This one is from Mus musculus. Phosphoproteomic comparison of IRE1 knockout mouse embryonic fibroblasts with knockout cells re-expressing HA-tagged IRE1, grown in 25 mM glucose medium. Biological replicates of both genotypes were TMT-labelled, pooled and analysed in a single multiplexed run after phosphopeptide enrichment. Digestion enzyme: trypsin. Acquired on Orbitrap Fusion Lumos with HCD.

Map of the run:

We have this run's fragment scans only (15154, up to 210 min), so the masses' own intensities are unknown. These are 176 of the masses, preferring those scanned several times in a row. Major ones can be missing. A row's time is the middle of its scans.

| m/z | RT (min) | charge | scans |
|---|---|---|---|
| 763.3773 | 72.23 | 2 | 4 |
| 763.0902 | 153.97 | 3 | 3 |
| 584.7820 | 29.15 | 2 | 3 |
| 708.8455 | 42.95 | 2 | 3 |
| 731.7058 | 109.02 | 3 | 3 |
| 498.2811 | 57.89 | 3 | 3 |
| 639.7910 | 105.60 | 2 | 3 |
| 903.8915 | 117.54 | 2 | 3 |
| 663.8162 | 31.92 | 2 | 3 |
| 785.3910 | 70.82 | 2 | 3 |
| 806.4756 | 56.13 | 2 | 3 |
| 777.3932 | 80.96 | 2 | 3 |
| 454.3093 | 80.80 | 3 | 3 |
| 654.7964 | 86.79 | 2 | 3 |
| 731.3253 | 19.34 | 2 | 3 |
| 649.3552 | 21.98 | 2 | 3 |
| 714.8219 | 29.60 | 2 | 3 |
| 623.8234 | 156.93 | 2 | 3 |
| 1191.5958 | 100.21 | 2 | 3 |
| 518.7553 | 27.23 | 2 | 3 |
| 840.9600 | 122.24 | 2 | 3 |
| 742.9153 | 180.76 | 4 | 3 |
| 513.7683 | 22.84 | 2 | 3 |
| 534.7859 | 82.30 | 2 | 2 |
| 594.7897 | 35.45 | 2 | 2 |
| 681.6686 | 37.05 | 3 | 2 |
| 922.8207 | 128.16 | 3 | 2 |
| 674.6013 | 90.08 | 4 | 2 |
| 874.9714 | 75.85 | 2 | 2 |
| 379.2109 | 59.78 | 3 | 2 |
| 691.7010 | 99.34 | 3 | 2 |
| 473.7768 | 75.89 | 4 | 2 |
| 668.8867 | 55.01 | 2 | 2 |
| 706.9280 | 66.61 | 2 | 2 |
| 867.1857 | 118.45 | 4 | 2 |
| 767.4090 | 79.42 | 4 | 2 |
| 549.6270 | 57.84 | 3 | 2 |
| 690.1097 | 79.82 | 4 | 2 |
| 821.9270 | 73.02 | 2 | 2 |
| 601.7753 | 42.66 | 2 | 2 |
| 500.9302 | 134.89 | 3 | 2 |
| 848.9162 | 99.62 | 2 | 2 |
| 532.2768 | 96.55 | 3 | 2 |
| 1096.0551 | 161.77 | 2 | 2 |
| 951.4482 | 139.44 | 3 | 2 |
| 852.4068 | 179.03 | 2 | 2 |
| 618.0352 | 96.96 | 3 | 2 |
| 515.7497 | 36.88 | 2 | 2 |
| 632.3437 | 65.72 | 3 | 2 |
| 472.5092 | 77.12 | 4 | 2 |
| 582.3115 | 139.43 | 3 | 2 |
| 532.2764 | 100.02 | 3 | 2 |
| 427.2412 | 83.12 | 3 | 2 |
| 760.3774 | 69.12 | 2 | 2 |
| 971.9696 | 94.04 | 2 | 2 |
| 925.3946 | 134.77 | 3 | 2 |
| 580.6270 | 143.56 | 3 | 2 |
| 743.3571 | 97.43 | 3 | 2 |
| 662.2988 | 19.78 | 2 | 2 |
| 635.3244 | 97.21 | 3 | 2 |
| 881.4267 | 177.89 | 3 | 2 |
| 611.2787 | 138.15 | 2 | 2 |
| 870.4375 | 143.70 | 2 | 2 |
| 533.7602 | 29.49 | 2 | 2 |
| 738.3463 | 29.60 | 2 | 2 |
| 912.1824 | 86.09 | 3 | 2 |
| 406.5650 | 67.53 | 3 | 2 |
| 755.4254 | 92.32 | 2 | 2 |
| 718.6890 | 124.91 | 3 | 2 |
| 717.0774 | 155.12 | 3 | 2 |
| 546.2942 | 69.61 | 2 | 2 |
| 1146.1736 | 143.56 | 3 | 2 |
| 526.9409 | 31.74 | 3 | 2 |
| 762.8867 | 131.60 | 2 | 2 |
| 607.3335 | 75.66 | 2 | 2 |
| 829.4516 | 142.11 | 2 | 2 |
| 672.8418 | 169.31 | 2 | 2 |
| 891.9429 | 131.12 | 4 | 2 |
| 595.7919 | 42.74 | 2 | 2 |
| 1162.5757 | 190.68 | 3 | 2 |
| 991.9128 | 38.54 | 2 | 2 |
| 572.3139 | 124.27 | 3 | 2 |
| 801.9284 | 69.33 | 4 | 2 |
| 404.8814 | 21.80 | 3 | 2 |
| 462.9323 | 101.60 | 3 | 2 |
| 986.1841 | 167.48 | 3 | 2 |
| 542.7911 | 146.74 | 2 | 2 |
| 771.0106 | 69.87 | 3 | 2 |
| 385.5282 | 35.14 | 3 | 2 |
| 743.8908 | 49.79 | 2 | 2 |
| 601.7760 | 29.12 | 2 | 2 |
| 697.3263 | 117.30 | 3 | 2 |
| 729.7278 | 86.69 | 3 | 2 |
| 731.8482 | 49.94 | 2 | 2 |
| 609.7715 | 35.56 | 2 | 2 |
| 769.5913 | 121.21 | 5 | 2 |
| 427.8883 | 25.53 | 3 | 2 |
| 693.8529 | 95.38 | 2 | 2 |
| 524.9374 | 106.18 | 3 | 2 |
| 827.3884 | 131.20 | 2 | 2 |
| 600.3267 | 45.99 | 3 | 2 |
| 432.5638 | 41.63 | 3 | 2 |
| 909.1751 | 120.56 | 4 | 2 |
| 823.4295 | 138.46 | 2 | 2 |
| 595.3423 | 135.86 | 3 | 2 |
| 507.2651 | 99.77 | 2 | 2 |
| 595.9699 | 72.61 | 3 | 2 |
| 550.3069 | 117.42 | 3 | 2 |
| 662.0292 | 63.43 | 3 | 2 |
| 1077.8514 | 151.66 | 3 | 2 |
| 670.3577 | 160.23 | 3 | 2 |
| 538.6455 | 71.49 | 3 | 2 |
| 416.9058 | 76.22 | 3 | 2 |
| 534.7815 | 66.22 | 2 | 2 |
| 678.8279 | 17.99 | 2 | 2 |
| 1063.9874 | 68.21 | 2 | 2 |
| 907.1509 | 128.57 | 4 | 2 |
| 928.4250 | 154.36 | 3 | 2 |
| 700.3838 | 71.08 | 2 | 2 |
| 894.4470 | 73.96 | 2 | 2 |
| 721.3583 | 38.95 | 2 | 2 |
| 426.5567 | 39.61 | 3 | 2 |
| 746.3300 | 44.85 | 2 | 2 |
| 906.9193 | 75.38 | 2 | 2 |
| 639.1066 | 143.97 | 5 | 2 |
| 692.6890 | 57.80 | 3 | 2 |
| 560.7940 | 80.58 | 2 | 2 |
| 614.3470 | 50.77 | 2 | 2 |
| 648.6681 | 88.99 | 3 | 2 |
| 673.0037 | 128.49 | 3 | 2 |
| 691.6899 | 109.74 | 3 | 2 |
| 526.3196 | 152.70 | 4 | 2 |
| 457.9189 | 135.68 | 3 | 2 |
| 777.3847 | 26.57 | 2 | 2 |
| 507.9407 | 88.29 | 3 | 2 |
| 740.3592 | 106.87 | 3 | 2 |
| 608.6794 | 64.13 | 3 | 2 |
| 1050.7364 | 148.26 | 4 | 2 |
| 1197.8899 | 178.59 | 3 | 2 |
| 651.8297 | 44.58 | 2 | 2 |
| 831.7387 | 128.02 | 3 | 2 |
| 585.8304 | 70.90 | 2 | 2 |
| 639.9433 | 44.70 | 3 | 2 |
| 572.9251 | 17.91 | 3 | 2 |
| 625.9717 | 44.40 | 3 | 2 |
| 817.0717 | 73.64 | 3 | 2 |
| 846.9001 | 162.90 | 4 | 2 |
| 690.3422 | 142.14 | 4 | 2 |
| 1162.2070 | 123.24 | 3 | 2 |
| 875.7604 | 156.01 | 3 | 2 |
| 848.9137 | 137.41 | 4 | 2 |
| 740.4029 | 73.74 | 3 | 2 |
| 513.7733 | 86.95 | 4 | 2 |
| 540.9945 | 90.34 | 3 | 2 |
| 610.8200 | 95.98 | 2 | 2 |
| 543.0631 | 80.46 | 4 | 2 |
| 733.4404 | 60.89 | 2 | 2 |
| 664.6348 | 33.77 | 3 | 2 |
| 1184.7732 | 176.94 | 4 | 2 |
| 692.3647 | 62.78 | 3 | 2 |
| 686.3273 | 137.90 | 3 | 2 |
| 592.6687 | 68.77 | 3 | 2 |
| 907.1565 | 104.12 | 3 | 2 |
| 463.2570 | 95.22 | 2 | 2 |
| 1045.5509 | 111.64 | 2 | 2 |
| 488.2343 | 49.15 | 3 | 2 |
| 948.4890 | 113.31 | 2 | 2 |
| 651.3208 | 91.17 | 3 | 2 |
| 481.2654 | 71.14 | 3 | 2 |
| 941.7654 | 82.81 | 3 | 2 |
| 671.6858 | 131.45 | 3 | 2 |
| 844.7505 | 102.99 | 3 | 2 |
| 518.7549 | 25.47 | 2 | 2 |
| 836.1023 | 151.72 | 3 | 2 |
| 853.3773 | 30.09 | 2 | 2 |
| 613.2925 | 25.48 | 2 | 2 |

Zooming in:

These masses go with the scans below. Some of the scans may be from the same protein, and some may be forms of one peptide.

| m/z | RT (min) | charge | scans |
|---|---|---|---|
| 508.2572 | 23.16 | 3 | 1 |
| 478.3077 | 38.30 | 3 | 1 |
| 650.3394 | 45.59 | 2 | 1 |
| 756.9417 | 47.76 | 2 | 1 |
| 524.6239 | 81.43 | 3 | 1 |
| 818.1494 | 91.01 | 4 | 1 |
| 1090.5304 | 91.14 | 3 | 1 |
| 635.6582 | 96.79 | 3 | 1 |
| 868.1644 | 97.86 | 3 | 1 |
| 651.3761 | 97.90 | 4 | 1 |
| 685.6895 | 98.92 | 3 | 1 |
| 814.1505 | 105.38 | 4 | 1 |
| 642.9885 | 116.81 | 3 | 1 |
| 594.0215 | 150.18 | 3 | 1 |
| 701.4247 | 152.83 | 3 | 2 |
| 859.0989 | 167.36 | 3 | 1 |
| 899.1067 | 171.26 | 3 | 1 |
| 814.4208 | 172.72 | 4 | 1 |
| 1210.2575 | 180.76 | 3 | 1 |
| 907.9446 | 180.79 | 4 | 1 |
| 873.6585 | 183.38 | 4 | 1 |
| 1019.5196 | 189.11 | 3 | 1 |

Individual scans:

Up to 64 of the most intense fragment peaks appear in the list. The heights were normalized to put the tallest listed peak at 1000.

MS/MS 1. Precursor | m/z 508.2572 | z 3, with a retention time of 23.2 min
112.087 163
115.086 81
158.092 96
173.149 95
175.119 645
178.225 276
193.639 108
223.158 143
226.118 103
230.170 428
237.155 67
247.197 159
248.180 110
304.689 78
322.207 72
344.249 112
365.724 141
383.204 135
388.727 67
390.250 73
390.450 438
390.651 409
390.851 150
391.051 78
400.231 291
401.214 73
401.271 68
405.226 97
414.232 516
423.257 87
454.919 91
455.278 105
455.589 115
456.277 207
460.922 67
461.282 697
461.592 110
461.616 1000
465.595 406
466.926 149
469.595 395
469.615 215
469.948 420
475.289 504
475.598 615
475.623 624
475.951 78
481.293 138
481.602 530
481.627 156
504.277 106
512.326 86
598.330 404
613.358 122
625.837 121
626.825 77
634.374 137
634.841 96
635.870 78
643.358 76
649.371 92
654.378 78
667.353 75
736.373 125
Suggested sequence: [TMT6plex]-RSPTSS[Phospho]PTPQR (confidence 0.95)
Protein: Dynamin-1 (Dnm1, P39053)
Peak labels: y1 = 175.119, y3 = 400.231, y5 = 598.330, b1++ = 193.639, b2++ = 237.155, y1-NH3 = 158.092, y3-NH3 = 383.204, y6-H3PO4 = 667.353, b2-NH3 = 456.277, b4-NH3 = 654.378, b6-H3PO4++ = 414.232, b10-H3PO4++ = 625.837, parent-H3PO4+++ = 475.598, imm R-NH3 = 112.087, whole tag = 230.170

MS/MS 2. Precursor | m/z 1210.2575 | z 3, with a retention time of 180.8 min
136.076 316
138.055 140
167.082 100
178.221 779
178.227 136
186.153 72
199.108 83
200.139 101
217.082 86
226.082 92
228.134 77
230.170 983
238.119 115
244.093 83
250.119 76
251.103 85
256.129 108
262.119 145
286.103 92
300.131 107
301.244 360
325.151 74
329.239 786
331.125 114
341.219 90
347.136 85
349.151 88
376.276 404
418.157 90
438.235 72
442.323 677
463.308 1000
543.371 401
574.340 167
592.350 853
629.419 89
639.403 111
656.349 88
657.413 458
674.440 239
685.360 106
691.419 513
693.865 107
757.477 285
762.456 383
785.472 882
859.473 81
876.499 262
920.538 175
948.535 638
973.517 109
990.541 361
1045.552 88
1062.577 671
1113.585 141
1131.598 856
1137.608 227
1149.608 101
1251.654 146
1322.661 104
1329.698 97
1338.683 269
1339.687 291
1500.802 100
Suggested sequence: [TMT6plex]-VITNQYNS[Phospho]PTGLYSSENISNFNNAVESK[TMT6plex] (confidence 0.70); [TMT6plex]-VITNQYNSPT[Phospho]GLYSSENISNFNNAVESK[TMT6plex] (confidence 0.15); [TMT6plex]-VITNQYNSPTGLYS[Phospho]SENISNFNNAVESK[TMT6plex] (confidence 0.05); [TMT6plex]-VITNQYNSPTGLYSS[Phospho]ENISNFNNAVESK[TMT6plex] (confidence 0.05)
Same sequence; the site is what is uncertain.
Protein: PDZ and LIM domain protein 1 (Pdlim1, O70400)
Peak labels for the leading candidate: y1 = 376.276, y2 = 463.308, y3 = 592.350, y4 = 691.419, y5 = 762.456, y6 = 876.499, y7 = 990.541, y8 = 1137.608, y9 = 1251.654, y10 = 1338.683, b1 = 329.239, b2 = 442.323, b3 = 543.371, b4 = 657.413, b5 = 785.472, b6 = 948.535, b7 = 1062.577, y3-H2O = 574.340, y6-NH3 = 859.473, y7-NH3 = 973.517, b4-H2O = 639.403, b7-NH3 = 1045.552, b8-H3PO4 = 1131.598, b10-H3PO4 = 1329.698, a1 = 301.244, a4 = 629.419, a5 = 757.477, a6 = 920.538, internal PT = 199.108, internal NI-CO = 200.139, internal SE = 217.082, internal EN-H2O = 226.082, internal NI = 228.134, internal PTG-H2O = 238.119, internal EN = 244.093, internal YS = 251.103, internal PTG = 256.129, internal NF = 262.119, internal NNA = 300.131, internal SEN = 331.125, internal SNF = 349.151, internal SSEN = 418.157, imm Y = 136.076, whole tag = 230.170, y10 isotope = 1339.687

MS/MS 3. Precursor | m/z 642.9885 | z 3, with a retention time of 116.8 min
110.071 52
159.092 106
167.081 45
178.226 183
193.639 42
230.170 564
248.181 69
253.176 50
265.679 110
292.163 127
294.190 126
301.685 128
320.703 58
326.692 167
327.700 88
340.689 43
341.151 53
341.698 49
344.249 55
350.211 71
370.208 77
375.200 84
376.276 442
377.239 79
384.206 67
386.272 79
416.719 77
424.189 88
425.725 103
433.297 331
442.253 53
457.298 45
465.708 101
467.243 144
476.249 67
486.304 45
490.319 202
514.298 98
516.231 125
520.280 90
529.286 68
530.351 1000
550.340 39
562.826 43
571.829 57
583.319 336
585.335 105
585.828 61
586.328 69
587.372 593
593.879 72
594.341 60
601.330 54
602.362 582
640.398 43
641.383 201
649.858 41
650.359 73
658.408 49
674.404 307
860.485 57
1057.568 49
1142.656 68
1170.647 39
Suggested sequence: [TMT6plex]-FHS[Phospho]PSTTWSPNK[TMT6plex] (confidence 0.99)
Protein: MKIAA3013 protein (Scaf11, Q6ZPE9)
Peak labels: y1 = 376.276, y2 = 490.319, y3 = 587.372, y3++ = 294.190, y4 = 674.404, y5 = 860.485, b1 = 377.239, b2 = 514.298, b3++ = 341.151, b3-H3PO4 = 583.319, b3-H3PO4++ = 292.163, b4-H3PO4++ = 340.689, b5-H3PO4++ = 384.206, b5-H2O++ = 424.189, a2 = 486.304, imm H = 110.071, imm W = 159.092, whole tag = 230.170

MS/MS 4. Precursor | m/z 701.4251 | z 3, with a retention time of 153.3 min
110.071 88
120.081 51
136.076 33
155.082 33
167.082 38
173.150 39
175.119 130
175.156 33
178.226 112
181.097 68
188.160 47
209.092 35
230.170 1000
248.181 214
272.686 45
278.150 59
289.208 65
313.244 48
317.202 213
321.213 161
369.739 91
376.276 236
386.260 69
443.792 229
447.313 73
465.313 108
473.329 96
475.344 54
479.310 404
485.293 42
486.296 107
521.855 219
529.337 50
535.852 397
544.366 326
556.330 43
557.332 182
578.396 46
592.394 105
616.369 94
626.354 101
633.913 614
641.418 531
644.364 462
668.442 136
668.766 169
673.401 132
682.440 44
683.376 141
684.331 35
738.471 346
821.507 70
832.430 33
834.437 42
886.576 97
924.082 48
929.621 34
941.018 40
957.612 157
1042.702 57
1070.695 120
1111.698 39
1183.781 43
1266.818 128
Suggested sequence: [TMT6plex]-GK[TMT6plex]LEAIIT[Phospho]PPPAK[TMT6plex] (confidence 0.99)
Protein: Core histone macro-H2A.1 (Macroh2a1, Q9QZQ8)
Peak labels: y1 = 376.276, y2 = 447.313, y3 = 544.366, y3++ = 272.686, y4 = 641.418, y4++ = 321.213, y5 = 738.471, y5++ = 369.739, b4 = 886.576, b4++ = 443.792, b5 = 957.612, b5++ = 479.310, b6 = 1070.695, b6++ = 535.852, b7 = 1183.781, b7++ = 592.394, y6-H3PO4 = 821.507, b8-H3PO4 = 1266.818, b8-H3PO4++ = 633.913, b9-H3PO4++ = 682.440, a5 = 929.621, a6 = 1042.702, parent-H3PO4+++ = 668.766, whole tag = 230.170

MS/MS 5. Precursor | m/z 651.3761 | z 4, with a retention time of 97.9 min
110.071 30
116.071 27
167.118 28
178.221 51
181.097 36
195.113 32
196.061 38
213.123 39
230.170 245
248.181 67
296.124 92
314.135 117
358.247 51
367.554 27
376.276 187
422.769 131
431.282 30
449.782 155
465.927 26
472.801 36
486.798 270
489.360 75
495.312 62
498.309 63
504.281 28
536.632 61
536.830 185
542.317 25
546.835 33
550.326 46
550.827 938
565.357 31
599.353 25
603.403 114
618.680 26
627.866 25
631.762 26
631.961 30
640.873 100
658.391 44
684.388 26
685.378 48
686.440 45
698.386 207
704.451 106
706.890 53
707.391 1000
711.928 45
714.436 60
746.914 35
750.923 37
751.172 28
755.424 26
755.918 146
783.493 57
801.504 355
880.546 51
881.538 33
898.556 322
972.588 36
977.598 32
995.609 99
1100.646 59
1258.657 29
Suggested sequence: [TMT6plex]-QK[TMT6plex]EQQPTDPPPPPTNLK[TMT6plex] (confidence 0.99)
Protein: pre-rRNA 2'-O-ribose RNA methyltransferase FTSJ3 (Ftsj3, Q9DBE9)
Peak labels: y1 = 376.276, y2 = 489.360, y3 = 603.403, y4 = 704.451, y5 = 801.504, y6 = 898.556, y6++ = 449.782, y7 = 995.609, y7++ = 498.309, y8++ = 546.835, b2++ = 358.247, b3++ = 422.769, b4 = 972.588, b4++ = 486.798, b5 = 1100.646, b5++ = 550.827, b6++ = 599.353, b8++ = 707.391, b9++ = 755.918, y4-H2O = 686.440, y5-H2O = 783.493, y6-H2O = 880.546, y6-NH3 = 881.538, y7-H2O = 977.598, b5-NH3++ = 542.317, b7-H2O++ = 640.873, b8-H2O++ = 698.386, b9-H2O++ = 746.914, internal PP-CO = 167.118, internal PP = 195.113, internal PTD-H2O = 296.124, internal PTD = 314.135, whole tag = 230.170

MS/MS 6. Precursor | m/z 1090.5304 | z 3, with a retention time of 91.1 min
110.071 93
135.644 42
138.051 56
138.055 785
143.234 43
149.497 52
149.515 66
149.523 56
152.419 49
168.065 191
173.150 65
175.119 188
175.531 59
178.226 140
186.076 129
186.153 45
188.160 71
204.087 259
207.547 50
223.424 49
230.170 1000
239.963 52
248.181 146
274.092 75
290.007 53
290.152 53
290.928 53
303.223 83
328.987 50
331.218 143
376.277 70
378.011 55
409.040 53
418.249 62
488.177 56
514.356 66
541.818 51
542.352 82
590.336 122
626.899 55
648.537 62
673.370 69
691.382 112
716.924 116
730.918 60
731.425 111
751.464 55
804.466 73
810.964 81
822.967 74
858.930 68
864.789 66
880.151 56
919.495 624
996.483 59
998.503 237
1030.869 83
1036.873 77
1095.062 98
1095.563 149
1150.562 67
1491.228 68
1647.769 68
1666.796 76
Suggested sequence: [TMT6plex]-TSTATIDPSK[TMT6plex]PSPESM[Oxidation]S[Phospho]PNSSHTLSR (confidence 0.70); [TMT6plex]-TSTATIDPSK[TMT6plex]PSPES[Phospho]M[Oxidation]SPNSSHTLSR (confidence 0.15)
Same sequence; the site is what is uncertain.
Protein: Ribosomal RNA-processing protein 8 (Rrp8, Q9DB85)
Peak labels for the leading candidate: y1 = 175.119, y9 = 998.503, b1 = 331.218, b2 = 418.249, b4 = 590.336, b5 = 691.382, b6 = 804.466, b7 = 919.495, b10++ = 730.918, b12++ = 822.967, b5-H2O = 673.370, a1 = 303.223, internal PSK[TMT6plex] = 542.352, imm H = 110.071, whole tag = 230.170

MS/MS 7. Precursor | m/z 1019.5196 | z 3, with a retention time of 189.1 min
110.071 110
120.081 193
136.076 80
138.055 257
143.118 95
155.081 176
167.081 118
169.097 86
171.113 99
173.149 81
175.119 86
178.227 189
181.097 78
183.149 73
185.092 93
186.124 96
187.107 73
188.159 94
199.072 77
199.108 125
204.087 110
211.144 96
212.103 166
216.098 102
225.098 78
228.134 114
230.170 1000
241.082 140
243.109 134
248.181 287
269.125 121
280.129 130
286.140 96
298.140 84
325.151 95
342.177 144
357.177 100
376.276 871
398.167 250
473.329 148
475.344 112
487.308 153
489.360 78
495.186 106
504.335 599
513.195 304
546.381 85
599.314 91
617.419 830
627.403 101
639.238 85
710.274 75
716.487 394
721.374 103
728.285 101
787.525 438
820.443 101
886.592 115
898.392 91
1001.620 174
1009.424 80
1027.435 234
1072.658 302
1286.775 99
Suggested sequence: [Acetyl]-QPAVT[Phospho]PS[Phospho]VILFPPSSEELK[TMT6plex]DNK[TMT6plex] (confidence 0.30); [Acetyl]-QPAVTPSVILFPPS[Phospho]S[Phospho]EELK[TMT6plex]DNK[TMT6plex] (confidence 0.05); [Acetyl]-QPAVT[Phospho]PSVILFPPS[Phospho]SEELK[TMT6plex]DNK[TMT6plex] (confidence 0.05)
Same sequence; the site is what is uncertain.
Peak labels for the leading candidate: y1 = 376.276, imm F = 120.081, whole tag = 230.170

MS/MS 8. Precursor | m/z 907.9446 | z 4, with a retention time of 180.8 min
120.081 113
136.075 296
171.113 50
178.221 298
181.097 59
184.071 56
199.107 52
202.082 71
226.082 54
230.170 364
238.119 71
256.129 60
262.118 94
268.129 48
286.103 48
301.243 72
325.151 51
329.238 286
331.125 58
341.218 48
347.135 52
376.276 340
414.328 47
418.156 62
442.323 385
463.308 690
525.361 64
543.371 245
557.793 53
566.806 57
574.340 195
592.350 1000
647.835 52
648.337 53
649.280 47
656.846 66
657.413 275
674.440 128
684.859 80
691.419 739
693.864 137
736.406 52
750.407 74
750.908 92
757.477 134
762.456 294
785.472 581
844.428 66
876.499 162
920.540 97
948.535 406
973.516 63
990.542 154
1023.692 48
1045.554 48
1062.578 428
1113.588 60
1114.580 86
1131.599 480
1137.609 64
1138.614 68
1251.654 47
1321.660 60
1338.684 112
Suggested sequence: [TMT6plex]-VITNQYNS[Phospho]PTGLYSSENISNFNNAVESK[TMT6plex] (confidence 0.95)
Protein: PDZ and LIM domain protein 1 (Pdlim1, O70400)
Peak labels: y1 = 376.276, y2 = 463.308, y3 = 592.350, y4 = 691.419, y5 = 762.456, y6 = 876.499, y7 = 990.542, y8 = 1137.609, y9 = 1251.654, y10 = 1338.684, b1 = 329.238, b2 = 442.323, b3 = 543.371, b4 = 657.413, b5 = 785.472, b6 = 948.535, b7 = 1062.578, y3-H2O = 574.340, y7-NH3 = 973.516, y10-NH3 = 1321.660, b3-H2O = 525.361, b7-NH3 = 1045.554, b8-H3PO4 = 1131.599, a1 = 301.243, a2 = 414.328, a5 = 757.477, a6 = 920.540, internal GL = 171.113, internal PT-H2O = 181.097, internal SN-H2O = 184.071, internal PT = 199.107, internal SN = 202.082, internal PTG-H2O = 238.119, internal PTG = 256.129, internal NF = 262.118, internal SEN = 331.125, internal SSEN = 418.156, imm F = 120.081, imm Y = 136.075, whole tag = 230.170, y8 isotope = 1138.614

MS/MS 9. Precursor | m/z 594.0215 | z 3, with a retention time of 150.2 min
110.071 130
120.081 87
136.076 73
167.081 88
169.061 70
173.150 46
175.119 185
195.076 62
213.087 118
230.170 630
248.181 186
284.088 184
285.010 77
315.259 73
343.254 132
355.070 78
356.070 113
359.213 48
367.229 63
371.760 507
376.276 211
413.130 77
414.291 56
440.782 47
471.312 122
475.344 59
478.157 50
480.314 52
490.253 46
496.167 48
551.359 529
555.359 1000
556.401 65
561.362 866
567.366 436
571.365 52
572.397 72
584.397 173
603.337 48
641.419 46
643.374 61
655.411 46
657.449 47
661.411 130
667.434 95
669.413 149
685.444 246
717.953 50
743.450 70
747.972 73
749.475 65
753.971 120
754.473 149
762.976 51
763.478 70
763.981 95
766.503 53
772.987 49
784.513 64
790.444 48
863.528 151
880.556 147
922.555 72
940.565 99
Suggested sequence: [TMT6plex]-LAGLTVSS[Phospho]PLK[TMT6plex]R (confidence 0.85); [TMT6plex]-LAGLTVS[Phospho]SPLK[TMT6plex]R (confidence 0.10)
Same sequence; the site is what is uncertain.
Protein: Protein phosphatase Slingshot homolog 1 (Ssh1, Q76I79)
Peak labels for the leading candidate: y1 = 175.119, y4++ = 371.760, b1 = 343.254, b2 = 414.291, b3 = 471.312, b4 = 584.397, b5 = 685.444, b6 = 784.513, b5-H2O = 667.434, b6-H2O = 766.503, b8-H3PO4 = 940.565, a1 = 315.259, a4 = 556.401, a5 = 657.449, parent-H3PO4+++ = 561.362, whole tag = 230.170

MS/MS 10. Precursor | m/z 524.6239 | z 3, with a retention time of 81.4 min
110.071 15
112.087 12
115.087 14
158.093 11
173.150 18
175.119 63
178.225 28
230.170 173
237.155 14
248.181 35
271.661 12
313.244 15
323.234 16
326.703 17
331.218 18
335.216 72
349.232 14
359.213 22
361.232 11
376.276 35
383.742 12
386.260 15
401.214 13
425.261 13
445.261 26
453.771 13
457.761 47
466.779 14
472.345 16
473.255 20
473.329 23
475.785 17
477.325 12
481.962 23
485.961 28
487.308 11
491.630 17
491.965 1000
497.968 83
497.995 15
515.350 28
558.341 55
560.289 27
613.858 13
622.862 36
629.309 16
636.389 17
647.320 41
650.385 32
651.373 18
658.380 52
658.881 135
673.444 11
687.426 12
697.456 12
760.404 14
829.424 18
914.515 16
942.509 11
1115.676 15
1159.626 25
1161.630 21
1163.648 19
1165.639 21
Suggested sequence: [TMT6plex]-EGGSSLS[Phospho]IK[TMT6plex]R (confidence 0.99)
Protein: Insulin receptor (Insr, P15208)
Peak labels: y1 = 175.119, y3++ = 323.234, b1 = 359.213, b3 = 473.255, b4 = 560.289, b5 = 647.320, b6 = 760.404, y1-NH3 = 158.093, y2-NH3 = 515.350, y9-H3PO4 = 1115.676, y9-H3PO4++ = 558.341, b5-H2O = 629.309, b7-H3PO4 = 829.424, b8-H3PO4 = 942.509, b9-H3PO4++ = 650.385, a1 = 331.218, a3 = 445.261, parent-H3PO4+++ = 491.965, imm R-NH3 = 112.087, whole tag = 230.170

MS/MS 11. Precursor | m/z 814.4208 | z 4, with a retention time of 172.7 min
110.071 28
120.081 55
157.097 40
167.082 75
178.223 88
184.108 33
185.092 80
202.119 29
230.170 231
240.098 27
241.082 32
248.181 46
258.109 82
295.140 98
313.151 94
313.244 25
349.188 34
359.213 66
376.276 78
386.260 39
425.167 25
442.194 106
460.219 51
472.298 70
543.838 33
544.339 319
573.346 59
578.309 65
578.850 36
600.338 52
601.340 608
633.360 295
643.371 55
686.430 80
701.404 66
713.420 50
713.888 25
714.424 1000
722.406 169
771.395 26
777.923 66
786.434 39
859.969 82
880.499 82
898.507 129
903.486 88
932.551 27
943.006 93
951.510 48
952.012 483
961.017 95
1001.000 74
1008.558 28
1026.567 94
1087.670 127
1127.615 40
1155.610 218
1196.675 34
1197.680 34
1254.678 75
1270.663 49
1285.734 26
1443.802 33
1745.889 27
Suggested sequence: [TMT6plex]-ELELPSQEVPSFQGTES[Phospho]PK[TMT6plex]PC[Carbamidomethyl]K[TMT6plex] (confidence 0.98)
Protein: Inactive rhomboid protein 2 (Rhbdf2, Q80WQ6)
Peak labels: y1 = 376.276, y3 = 633.360, y5 = 1087.670, y5++ = 544.339, y9++ = 771.395, y13++ = 1001.000, b1 = 359.213, b2 = 472.298, b3 = 601.340, b4 = 714.424, b6 = 898.507, b7 = 1026.567, b8 = 1155.610, b9 = 1254.678, y6-H3PO4++ = 578.850, y7-H3PO4 = 1285.734, y7-H3PO4++ = 643.371, y9-H3PO4 = 1443.802, y9-H3PO4++ = 722.406, y10-H3PO4++ = 786.434, y11-H3PO4++ = 859.969, y12-H3PO4++ = 903.486, y13-H3PO4++ = 952.012, b6-H2O = 880.499, b7-H2O = 1008.558, a3 = 573.346, a4 = 686.430, a8 = 1127.615, internal PS-CO = 157.097, internal PS-H2O = 167.082, internal PS = 185.092, internal QE-H2O = 240.098, internal QE = 258.109, internal PSQ-H2O = 295.140, internal PSQ = 313.151, internal PSQE = 442.194, internal PSFQ = 460.219, imm F = 120.081, whole tag = 230.170

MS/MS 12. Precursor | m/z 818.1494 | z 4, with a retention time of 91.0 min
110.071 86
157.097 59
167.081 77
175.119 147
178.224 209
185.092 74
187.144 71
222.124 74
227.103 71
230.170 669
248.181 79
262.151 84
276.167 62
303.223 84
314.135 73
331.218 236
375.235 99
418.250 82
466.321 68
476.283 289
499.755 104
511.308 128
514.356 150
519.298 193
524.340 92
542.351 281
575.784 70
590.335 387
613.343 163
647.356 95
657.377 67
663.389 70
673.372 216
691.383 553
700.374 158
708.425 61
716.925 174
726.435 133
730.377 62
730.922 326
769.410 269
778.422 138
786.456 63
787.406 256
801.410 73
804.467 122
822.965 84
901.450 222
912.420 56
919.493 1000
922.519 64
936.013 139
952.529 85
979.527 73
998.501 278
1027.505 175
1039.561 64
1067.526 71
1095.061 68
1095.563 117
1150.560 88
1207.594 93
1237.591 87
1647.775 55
Suggested sequence: [TMT6plex]-TSTATIDPSK[TMT6plex]PSPESM[Oxidation]S[Phospho]PNSSHTLSR (confidence 0.98)
Protein: Ribosomal RNA-processing protein 8 (Rrp8, Q9DB85)
Peak labels: y1 = 175.119, y2 = 262.151, y3 = 375.235, y4 = 476.283, y5 = 613.343, y6 = 700.374, y7 = 787.406, y8 = 901.450, y9 = 998.501, y9++ = 499.755, b1 = 331.218, b2 = 418.250, b3 = 519.298, b4 = 590.335, b5 = 691.383, b6 = 804.467, b7 = 919.493, b10++ = 730.922, b12++ = 822.965, b14++ = 936.013, b15++ = 979.527, y10-H3PO4 = 1067.526, b5-H2O = 673.372, b6-H2O = 786.456, a1 = 303.223, a5 = 663.389, internal PS-CO = 157.097, internal PS-H2O = 167.081, internal PS = 185.092, internal PE = 227.103, internal SPE = 314.135, internal PSK[TMT6plex]-H2O = 524.340, internal PSK[TMT6plex] = 542.351, internal DPSK[TMT6plex] = 657.377, internal PSK[TMT6plex]PS = 726.435, imm H = 110.071, whole tag = 230.170

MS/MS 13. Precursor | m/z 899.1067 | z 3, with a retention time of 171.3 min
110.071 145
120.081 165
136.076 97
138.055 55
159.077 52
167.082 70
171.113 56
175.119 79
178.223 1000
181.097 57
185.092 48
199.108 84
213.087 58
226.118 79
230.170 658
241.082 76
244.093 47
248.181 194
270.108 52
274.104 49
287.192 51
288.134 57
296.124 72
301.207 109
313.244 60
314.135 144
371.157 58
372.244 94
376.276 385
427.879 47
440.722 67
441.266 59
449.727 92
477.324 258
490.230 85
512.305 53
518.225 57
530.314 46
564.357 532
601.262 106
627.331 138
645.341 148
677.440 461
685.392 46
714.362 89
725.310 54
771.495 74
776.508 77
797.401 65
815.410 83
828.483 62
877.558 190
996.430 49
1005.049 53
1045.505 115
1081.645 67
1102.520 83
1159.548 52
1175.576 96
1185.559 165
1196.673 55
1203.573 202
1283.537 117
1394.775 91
Suggested sequence: [TMT6plex]-AASADS[Phospho]TTEGTPTDGFTVLSTK[TMT6plex] (confidence 0.65); [TMT6plex]-AAS[Phospho]ADSTTEGTPTDGFTVLSTK[TMT6plex] (confidence 0.25); [TMT6plex]-AASADST[Phospho]TEGTPTDGFTVLSTK[TMT6plex] (confidence 0.05)
Same sequence; the site is what is uncertain.
Protein: Core histone macro-H2A.1 (Macroh2a1, Q9QZQ8)
Peak labels for the leading candidate: y1 = 376.276, y2 = 477.324, y3 = 564.357, y4 = 677.440, y5 = 776.508, y6 = 877.558, y8 = 1081.645, y9 = 1196.673, y11 = 1394.775, b1 = 301.207, b2 = 372.244, b4 = 530.314, b5 = 645.341, b3-H2O = 441.266, b4-H2O = 512.305, b5-H2O = 627.331, b6-H3PO4 = 714.362, b7-H3PO4 = 815.410, b8-H2O = 996.430, b9-H3PO4 = 1045.505, b10-H3PO4 = 1102.520, b11-H3PO4 = 1203.573, b11-H2O = 1283.537, internal AS = 159.077, internal TP-CO = 171.113, internal TP-H2O = 181.097, internal TP = 199.108, internal SAD = 274.104, internal PTD-H2O = 296.124, internal PTD = 314.135, internal PTDG = 371.157, internal PTDGF = 518.225, imm F = 120.081, whole tag = 230.170

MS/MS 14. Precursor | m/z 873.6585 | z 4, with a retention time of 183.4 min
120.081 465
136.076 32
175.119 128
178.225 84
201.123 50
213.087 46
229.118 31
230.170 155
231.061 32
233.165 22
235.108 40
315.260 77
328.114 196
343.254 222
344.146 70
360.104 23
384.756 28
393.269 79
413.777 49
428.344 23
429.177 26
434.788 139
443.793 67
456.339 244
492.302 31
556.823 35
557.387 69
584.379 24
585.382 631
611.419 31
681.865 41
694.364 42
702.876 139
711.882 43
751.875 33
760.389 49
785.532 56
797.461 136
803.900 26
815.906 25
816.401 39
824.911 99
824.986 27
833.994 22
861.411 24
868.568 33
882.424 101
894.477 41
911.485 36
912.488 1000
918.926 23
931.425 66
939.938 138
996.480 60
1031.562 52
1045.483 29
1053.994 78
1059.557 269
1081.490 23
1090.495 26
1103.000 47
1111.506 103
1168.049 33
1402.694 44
Suggested sequence: [TMT6plex]-IIEPDDFLDDLDDEDYEEDT[Phospho]PK[TMT6plex]RR (confidence 0.99)
Protein: Zinc finger protein ubi-d4 (Dpf2, Q61103)
Peak labels: y1 = 175.119, y4 = 785.532, y4++ = 393.269, b1 = 343.254, b2 = 456.339, b3 = 585.382, b5 = 797.461, b6 = 912.488, b7 = 1059.557, b10 = 1402.694, y4-NH3++ = 384.756, y5-H3PO4 = 868.568, y5-H3PO4++ = 434.788, y6-H3PO4++ = 492.302, y7-H3PO4++ = 556.823, y9-H3PO4++ = 702.876, y10-H3PO4++ = 760.389, y11-H3PO4++ = 824.911, y12-H3PO4++ = 882.424, y13-H3PO4++ = 939.938, y14-H3PO4++ = 996.480, y15-H3PO4++ = 1053.994, y16-H3PO4++ = 1111.506, y17-H3PO4++ = 1168.049, b6-H2O = 894.477, a1 = 315.260, a2 = 428.344, a3 = 557.387, a7 = 1031.562, internal LD-CO = 201.123, internal PD = 213.087, internal LD = 229.118, internal DD = 231.061, internal PDD = 328.114, internal LDD = 344.146, internal DDE = 360.104, internal PK[TMT6plex]R = 611.419, imm F = 120.081, imm Y = 136.076, whole tag = 230.170

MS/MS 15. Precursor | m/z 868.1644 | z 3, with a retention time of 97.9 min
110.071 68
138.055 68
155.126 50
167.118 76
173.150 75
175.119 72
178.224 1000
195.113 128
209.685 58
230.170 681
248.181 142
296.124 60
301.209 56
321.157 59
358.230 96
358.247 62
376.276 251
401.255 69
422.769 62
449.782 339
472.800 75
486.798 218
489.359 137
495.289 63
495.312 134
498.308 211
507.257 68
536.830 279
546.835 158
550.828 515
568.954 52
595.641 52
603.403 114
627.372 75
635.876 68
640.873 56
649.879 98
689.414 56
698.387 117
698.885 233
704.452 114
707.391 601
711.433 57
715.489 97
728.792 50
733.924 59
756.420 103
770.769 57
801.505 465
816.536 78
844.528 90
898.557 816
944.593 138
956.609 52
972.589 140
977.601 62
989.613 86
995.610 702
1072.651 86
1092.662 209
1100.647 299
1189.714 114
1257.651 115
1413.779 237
The same neutral mass as scan 5, in a different charge state and at about the same time. The peaks in common include that scan's y3, y4, y5, y6, y6++, y7, y7++ and y8++.
Suggested sequence: [TMT6plex]-QK[TMT6plex]EQQPTDPPPPPTNLK[TMT6plex] (confidence 0.99)
Protein: pre-rRNA 2'-O-ribose RNA methyltransferase FTSJ3 (Ftsj3, Q9DBE9)
Peak labels: y1 = 376.276, y2 = 489.359, y3 = 603.403, y4 = 704.452, y5 = 801.505, y5++ = 401.255, y6 = 898.557, y6++ = 449.782, y7 = 995.610, y7++ = 498.308, y8 = 1092.662, y8++ = 546.835, y9 = 1189.714, b1 = 358.230, b2 = 715.489, b2++ = 358.247, b3 = 844.528, b3++ = 422.769, b4 = 972.589, b4++ = 486.798, b5 = 1100.647, b5++ = 550.828, b7++ = 649.879, b8 = 1413.779, b8++ = 707.391, y7-H2O = 977.601, b7-H2O++ = 640.873, b8-H2O++ = 698.387, a3 = 816.536, a4 = 944.593, a5 = 1072.651, internal PP-CO = 167.118, internal PP = 195.113, internal PPPTN = 507.257, whole tag = 230.170

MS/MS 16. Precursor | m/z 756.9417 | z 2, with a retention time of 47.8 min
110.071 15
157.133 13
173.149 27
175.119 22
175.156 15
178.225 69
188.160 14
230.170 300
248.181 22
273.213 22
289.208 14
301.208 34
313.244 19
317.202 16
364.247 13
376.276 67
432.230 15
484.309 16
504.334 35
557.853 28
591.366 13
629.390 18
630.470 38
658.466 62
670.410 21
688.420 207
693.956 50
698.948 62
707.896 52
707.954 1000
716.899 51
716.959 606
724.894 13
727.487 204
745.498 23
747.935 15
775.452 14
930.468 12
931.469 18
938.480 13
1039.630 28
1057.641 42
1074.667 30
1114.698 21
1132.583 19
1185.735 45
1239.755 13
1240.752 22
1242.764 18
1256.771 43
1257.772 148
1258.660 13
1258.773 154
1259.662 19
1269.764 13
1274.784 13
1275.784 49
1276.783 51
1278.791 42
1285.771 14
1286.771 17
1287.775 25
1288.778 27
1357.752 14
Suggested sequence: [TMT6plex]-AK[TMT6plex]S[Phospho]PSQK[TMT6plex] (confidence 0.99)
Protein: Core histone macro-H2A.1 (Macroh2a1, Q9QZQ8)
Peak labels: y1 = 376.276, y2 = 504.334, y3 = 591.366, y4 = 688.420, b1 = 301.208, b2 = 658.466, y4-H2O = 670.410, y6-H3PO4 = 1114.698, y6-H3PO4++ = 557.853, b3-H3PO4 = 727.487, b6-H3PO4 = 1039.630, a1 = 273.213, a2 = 630.470, parent-H3PO4++ = 707.954, parent-H2O++ = 747.935, whole tag = 230.170

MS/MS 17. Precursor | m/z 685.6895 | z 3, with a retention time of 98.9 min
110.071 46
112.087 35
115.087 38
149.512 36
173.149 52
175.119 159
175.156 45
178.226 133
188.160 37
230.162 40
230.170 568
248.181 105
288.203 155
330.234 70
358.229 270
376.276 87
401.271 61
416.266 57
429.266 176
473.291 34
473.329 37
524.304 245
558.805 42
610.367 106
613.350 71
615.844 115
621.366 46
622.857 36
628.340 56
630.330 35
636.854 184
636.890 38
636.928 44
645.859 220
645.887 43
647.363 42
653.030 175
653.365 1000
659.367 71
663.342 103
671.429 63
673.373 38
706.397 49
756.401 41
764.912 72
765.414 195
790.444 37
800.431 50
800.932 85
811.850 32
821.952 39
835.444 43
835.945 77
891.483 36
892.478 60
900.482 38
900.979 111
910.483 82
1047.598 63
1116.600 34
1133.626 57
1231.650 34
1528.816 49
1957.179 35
Suggested sequence: [TMT6plex]-QAPSIS[Phospho]DSEGK[TMT6plex]EIR (confidence 0.95)
Protein: Ribosomal RNA-processing protein 8 (Rrp8, Q9DB85)
Peak labels: y1 = 175.119, y2 = 288.203, y5++ = 416.266, y7 = 1047.598, y7++ = 524.304, b1 = 358.229, b2 = 429.266, b4 = 613.350, y9-H3PO4 = 1231.650, y12-H3PO4 = 1528.816, y12-H3PO4++ = 764.912, y13-H3PO4++ = 800.431, b7-H3PO4 = 910.483, b12-H3PO4++ = 835.444, a1 = 330.234, a2 = 401.271, parent-H3PO4+++ = 653.030, internal EGK[TMT6plex]E = 673.373, imm R-NH3 = 112.087, whole tag = 230.170, y13-H3PO4++ isotope = 800.932, b12-H3PO4++ isotope = 835.945

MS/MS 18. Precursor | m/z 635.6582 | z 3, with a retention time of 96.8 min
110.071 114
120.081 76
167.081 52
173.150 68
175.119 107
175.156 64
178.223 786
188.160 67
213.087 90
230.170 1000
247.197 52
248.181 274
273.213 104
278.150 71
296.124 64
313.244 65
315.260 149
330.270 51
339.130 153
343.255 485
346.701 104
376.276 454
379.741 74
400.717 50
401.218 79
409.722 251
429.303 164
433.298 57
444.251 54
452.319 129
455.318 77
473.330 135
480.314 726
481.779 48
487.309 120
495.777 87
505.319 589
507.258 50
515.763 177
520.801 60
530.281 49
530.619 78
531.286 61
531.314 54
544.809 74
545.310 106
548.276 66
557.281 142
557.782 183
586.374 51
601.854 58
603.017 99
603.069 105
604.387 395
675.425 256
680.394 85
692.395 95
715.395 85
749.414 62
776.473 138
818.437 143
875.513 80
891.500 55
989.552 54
Suggested sequence: [TMT6plex]-LHPDGS[Phospho]PDTAVEK[TMT6plex] picked at isotope +1 (confidence 0.90)
Protein: Treslin (Ticrr, Q8BQ33)
Peak labels: y1 = 376.276, y2 = 505.319, y3 = 604.387, y4 = 675.425, y5 = 776.473, y6 = 891.500, b1 = 343.255, b2 = 480.314, b4 = 692.395, b4++ = 346.701, b5 = 749.414, y2-H2O = 487.309, y3-H2O = 586.374, b6-H3PO4 = 818.437, b6-H3PO4++ = 409.722, b8-H3PO4++ = 515.763, a1 = 315.260, a2 = 452.319, internal PD = 213.087, imm H = 110.071, whole tag = 230.170

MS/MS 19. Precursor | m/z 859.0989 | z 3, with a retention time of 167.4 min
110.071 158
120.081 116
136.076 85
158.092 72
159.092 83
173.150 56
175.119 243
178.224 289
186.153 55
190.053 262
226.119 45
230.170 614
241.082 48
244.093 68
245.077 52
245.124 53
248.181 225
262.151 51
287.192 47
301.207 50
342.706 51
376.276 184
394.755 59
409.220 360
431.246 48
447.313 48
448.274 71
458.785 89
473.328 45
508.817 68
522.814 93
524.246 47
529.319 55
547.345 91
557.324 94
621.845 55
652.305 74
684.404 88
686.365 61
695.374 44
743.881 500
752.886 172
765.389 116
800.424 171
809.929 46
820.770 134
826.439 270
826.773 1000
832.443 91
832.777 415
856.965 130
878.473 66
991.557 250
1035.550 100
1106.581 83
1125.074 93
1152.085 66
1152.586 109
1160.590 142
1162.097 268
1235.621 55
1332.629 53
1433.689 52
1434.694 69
Suggested sequence: [TMT6plex]-GGSK[TMT6plex]QQS[Phospho]EEDLLLQDFSR (confidence 0.99)
Protein: Translocon-associated protein subunit gamma (Ssr3, Q9DCF9)
Peak labels: y1 = 175.119, y2 = 262.151, y3 = 409.220, y4 = 524.246, y5 = 652.305, y6 = 765.389, y7 = 878.473, y8 = 991.557, y9 = 1106.581, y10 = 1235.621, b1 = 287.192, b3 = 431.246, b4++ = 394.755, b5++ = 458.785, b6++ = 522.814, y1-NH3 = 158.092, y2-NH3 = 245.124, y12-H3PO4 = 1433.689, b7-H3PO4++ = 557.324, b8-H3PO4++ = 621.845, b9-H3PO4++ = 686.365, b10-H3PO4++ = 743.881, b11-H3PO4++ = 800.424, b12-H3PO4++ = 856.965, parent-H3PO4+++ = 826.439, imm F = 120.081, whole tag = 230.170, y12-H3PO4 isotope = 1434.694

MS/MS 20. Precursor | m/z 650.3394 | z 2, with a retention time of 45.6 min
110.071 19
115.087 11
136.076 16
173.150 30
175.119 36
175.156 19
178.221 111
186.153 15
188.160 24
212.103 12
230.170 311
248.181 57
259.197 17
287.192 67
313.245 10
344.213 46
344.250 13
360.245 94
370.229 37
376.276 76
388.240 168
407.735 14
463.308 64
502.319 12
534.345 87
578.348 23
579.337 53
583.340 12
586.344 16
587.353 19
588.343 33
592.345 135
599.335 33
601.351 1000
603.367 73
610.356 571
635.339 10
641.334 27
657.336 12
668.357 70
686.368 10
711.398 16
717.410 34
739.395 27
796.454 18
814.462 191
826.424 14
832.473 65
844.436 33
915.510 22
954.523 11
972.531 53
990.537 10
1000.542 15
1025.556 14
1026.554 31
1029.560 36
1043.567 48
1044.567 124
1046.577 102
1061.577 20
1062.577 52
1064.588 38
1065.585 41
Suggested sequence: [TMT6plex]-GTPNS[Phospho]ASK[TMT6plex] (confidence 0.99)
Protein: Tubulin monoglutamylase TTLL4 (Ttll4, Q80UG8) (or a close relative)
Peak labels: y1 = 376.276, y2 = 463.308, y3 = 534.345, b1 = 287.192, b2 = 388.240, b4 = 599.335, y4-H3PO4 = 603.367, y5-H3PO4 = 717.410, y6-H3PO4 = 814.462, y6-H3PO4++ = 407.735, y7-H3PO4 = 915.510, b2-H2O = 370.229, b5-H3PO4 = 668.357, b6-H3PO4 = 739.395, b7-H3PO4 = 826.424, a1 = 259.197, a2 = 360.245, parent-H3PO4++ = 601.351, parent-H2O++ = 641.334, internal PN = 212.103, whole tag = 230.170

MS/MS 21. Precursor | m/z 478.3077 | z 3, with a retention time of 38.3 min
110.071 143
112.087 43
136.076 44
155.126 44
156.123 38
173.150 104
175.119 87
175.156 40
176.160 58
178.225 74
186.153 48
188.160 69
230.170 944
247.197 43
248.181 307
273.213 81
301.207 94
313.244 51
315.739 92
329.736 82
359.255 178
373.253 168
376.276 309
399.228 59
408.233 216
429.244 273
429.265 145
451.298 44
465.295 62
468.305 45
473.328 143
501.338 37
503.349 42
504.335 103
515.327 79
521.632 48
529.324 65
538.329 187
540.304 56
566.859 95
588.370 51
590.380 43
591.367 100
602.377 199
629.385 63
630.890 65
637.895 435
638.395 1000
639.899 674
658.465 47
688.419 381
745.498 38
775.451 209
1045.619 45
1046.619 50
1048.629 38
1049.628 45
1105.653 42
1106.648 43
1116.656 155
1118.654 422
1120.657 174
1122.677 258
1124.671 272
Against scan 16, this peptide measures about 79.97 Da lighter. Shared peaks include that scan's b1, b2, y1, y2, y3 and y4.
Suggested sequence: [TMT6plex]-AK[TMT6plex]SPSQK[TMT6plex] (confidence 0.99)
Protein: Core histone macro-H2A.1 (Macroh2a1, Q9QZQ8)
Peak labels: y1 = 376.276, y2 = 504.335, y3 = 591.367, y4 = 688.419, y5 = 775.451, y6++ = 566.859, b1 = 301.207, b2 = 658.465, b2++ = 329.736, b3 = 745.498, b3++ = 373.253, b5++ = 465.295, b6++ = 529.324, a1 = 273.213, internal K[TMT6plex]SPS = 629.385, whole tag = 230.170

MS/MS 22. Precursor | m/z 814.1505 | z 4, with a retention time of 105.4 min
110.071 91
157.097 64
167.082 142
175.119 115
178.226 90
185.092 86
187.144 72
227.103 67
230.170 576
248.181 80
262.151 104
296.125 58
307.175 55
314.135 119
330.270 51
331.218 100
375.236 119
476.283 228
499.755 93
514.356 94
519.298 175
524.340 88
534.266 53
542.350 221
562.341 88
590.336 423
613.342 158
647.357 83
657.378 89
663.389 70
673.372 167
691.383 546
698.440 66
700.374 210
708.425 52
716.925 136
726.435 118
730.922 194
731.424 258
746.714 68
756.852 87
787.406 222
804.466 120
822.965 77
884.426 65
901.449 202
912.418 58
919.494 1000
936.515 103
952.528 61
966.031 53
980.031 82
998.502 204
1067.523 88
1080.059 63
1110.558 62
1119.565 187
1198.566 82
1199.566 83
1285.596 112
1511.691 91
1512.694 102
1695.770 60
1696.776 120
Relative to scan 12, this peptide measures about 16.00 Da lighter. The peaks in common include scan 12's y3, y4, y5, y6, y7, y8, y9 and y9++.
Suggested sequence: [TMT6plex]-TSTATIDPSK[TMT6plex]PSPESMS[Phospho]PNSSHTLSR (confidence 0.99)
Protein: Ribosomal RNA-processing protein 8 (Rrp8, Q9DB85)
Peak labels: y1 = 175.119, y2 = 262.151, y3 = 375.236, y4 = 476.283, y5 = 613.342, y5++ = 307.175, y6 = 700.374, y7 = 787.406, y8 = 901.449, y9 = 998.502, y9++ = 499.755, b1 = 331.218, b3 = 519.298, b4 = 590.336, b5 = 691.383, b6 = 804.466, b7 = 919.494, b10++ = 730.922, b12++ = 822.965, y8-NH3 = 884.426, y10-H3PO4 = 1067.523, y10-H3PO4++ = 534.266, y11-H3PO4 = 1198.566, y12-H3PO4 = 1285.596, y14-H3PO4 = 1511.691, y16-H3PO4 = 1695.770, b5-H2O = 673.372, a4 = 562.341, a5 = 663.389, internal PS-CO = 157.097, internal PS-H2O = 167.082, internal PS = 185.092, internal PE = 227.103, internal SPE-H2O = 296.125, internal SPE = 314.135, internal PSK[TMT6plex]-H2O = 524.340, internal PSK[TMT6plex] = 542.350, internal DPSK[TMT6plex] = 657.378, internal PSK[TMT6plex]PS = 726.435, imm H = 110.071, whole tag = 230.170, b10++ isotope = 731.424, y11-H3PO4 isotope = 1199.566, y14-H3PO4 isotope = 1512.694, y16-H3PO4 isotope = 1696.776

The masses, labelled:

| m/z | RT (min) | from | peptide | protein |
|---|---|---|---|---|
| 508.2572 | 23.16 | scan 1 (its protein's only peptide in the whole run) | [TMT6plex]-RSPTSS[Phospho]PTPQR | Dnm1 (rests on one peptide) |
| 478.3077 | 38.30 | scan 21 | [TMT6plex]-AK[TMT6plex]SPSQK[TMT6plex] | Macroh2a1 |
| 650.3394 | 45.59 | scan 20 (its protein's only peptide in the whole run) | [TMT6plex]-GTPNS[Phospho]ASK[TMT6plex] | Ttll4 (or a close relative) (rests on one peptide) |
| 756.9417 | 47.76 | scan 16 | [TMT6plex]-AK[TMT6plex]S[Phospho]PSQK[TMT6plex] | Macroh2a1 |
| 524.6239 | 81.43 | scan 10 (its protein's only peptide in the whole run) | [TMT6plex]-EGGSSLS[Phospho]IK[TMT6plex]R | Insr (rests on one peptide) |
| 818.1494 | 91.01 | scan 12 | [TMT6plex]-TSTATIDPSK[TMT6plex]PSPESM[Oxidation]S[Phospho]PNSSHTLSR | Rrp8 |
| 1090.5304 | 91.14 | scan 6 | [TMT6plex]-TSTATIDPSK[TMT6plex]PSPESM[Oxidation]S[Phospho]PNSSHTLSR (site uncertain) | Rrp8 |
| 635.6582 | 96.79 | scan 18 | [TMT6plex]-LHPDGS[Phospho]PDTAVEK[TMT6plex] picked at isotope +1 | Ticrr |
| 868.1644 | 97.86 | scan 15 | [TMT6plex]-QK[TMT6plex]EQQPTDPPPPPTNLK[TMT6plex] | Ftsj3 |
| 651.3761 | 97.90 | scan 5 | [TMT6plex]-QK[TMT6plex]EQQPTDPPPPPTNLK[TMT6plex] | Ftsj3 |
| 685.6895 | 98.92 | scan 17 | [TMT6plex]-QAPSIS[Phospho]DSEGK[TMT6plex]EIR | Rrp8 |
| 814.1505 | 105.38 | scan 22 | [TMT6plex]-TSTATIDPSK[TMT6plex]PSPESMS[Phospho]PNSSHTLSR | Rrp8 |
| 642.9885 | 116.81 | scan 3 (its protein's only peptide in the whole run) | [TMT6plex]-FHS[Phospho]PSTTWSPNK[TMT6plex] | Scaf11 (rests on one peptide) |
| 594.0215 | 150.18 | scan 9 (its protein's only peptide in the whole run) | [TMT6plex]-LAGLTVSS[Phospho]PLK[TMT6plex]R (site uncertain) | Ssh1 (rests on one peptide) |
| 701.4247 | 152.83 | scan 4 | [TMT6plex]-GK[TMT6plex]LEAIIT[Phospho]PPPAK[TMT6plex] | Macroh2a1 |
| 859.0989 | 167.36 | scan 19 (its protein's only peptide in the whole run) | [TMT6plex]-GGSK[TMT6plex]QQS[Phospho]EEDLLLQDFSR | Ssr3 (rests on one peptide) |
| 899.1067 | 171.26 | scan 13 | [TMT6plex]-AASADS[Phospho]TTEGTPTDGFTVLSTK[TMT6plex] (site uncertain) | Macroh2a1 |
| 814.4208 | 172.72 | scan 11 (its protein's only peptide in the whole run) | [TMT6plex]-ELELPSQEVPSFQGTES[Phospho]PK[TMT6plex]PC[Carbamidomethyl]K[TMT6plex] | Rhbdf2 (rests on one peptide) |
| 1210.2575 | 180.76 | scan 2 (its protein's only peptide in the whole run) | [TMT6plex]-VITNQYNS[Phospho]PTGLYSSENISNFNNAVESK[TMT6plex] (site uncertain) | Pdlim1 (rests on one peptide) |
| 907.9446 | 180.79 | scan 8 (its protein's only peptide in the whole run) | [TMT6plex]-VITNQYNS[Phospho]PTGLYSSENISNFNNAVESK[TMT6plex] | Pdlim1 (rests on one peptide) |
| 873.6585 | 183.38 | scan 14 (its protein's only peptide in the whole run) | [TMT6plex]-IIEPDDFLDDLDDEDYEEDT[Phospho]PK[TMT6plex]RR | Dpf2 (rests on one peptide) |
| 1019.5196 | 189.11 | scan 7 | [Acetyl]-QPAVT[Phospho]PS[Phospho]VILFPPSSEELK[TMT6plex]DNK[TMT6plex] (only a guess) | - |

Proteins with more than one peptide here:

- Scans 4, 13, 16 and 21: 3 peptides of Core histone macro-H2A.1 (Macroh2a1, Q9QZQ8). These scans cover residues 122-134, 136-142 and 168-189 of its 369 residues.
- Scans 6, 12, 17 and 22: 2 peptides of Ribosomal RNA-processing protein 8 (Rrp8, Q9DB85). These scans cover residues 100-113 and 161-186 of its 457 residues.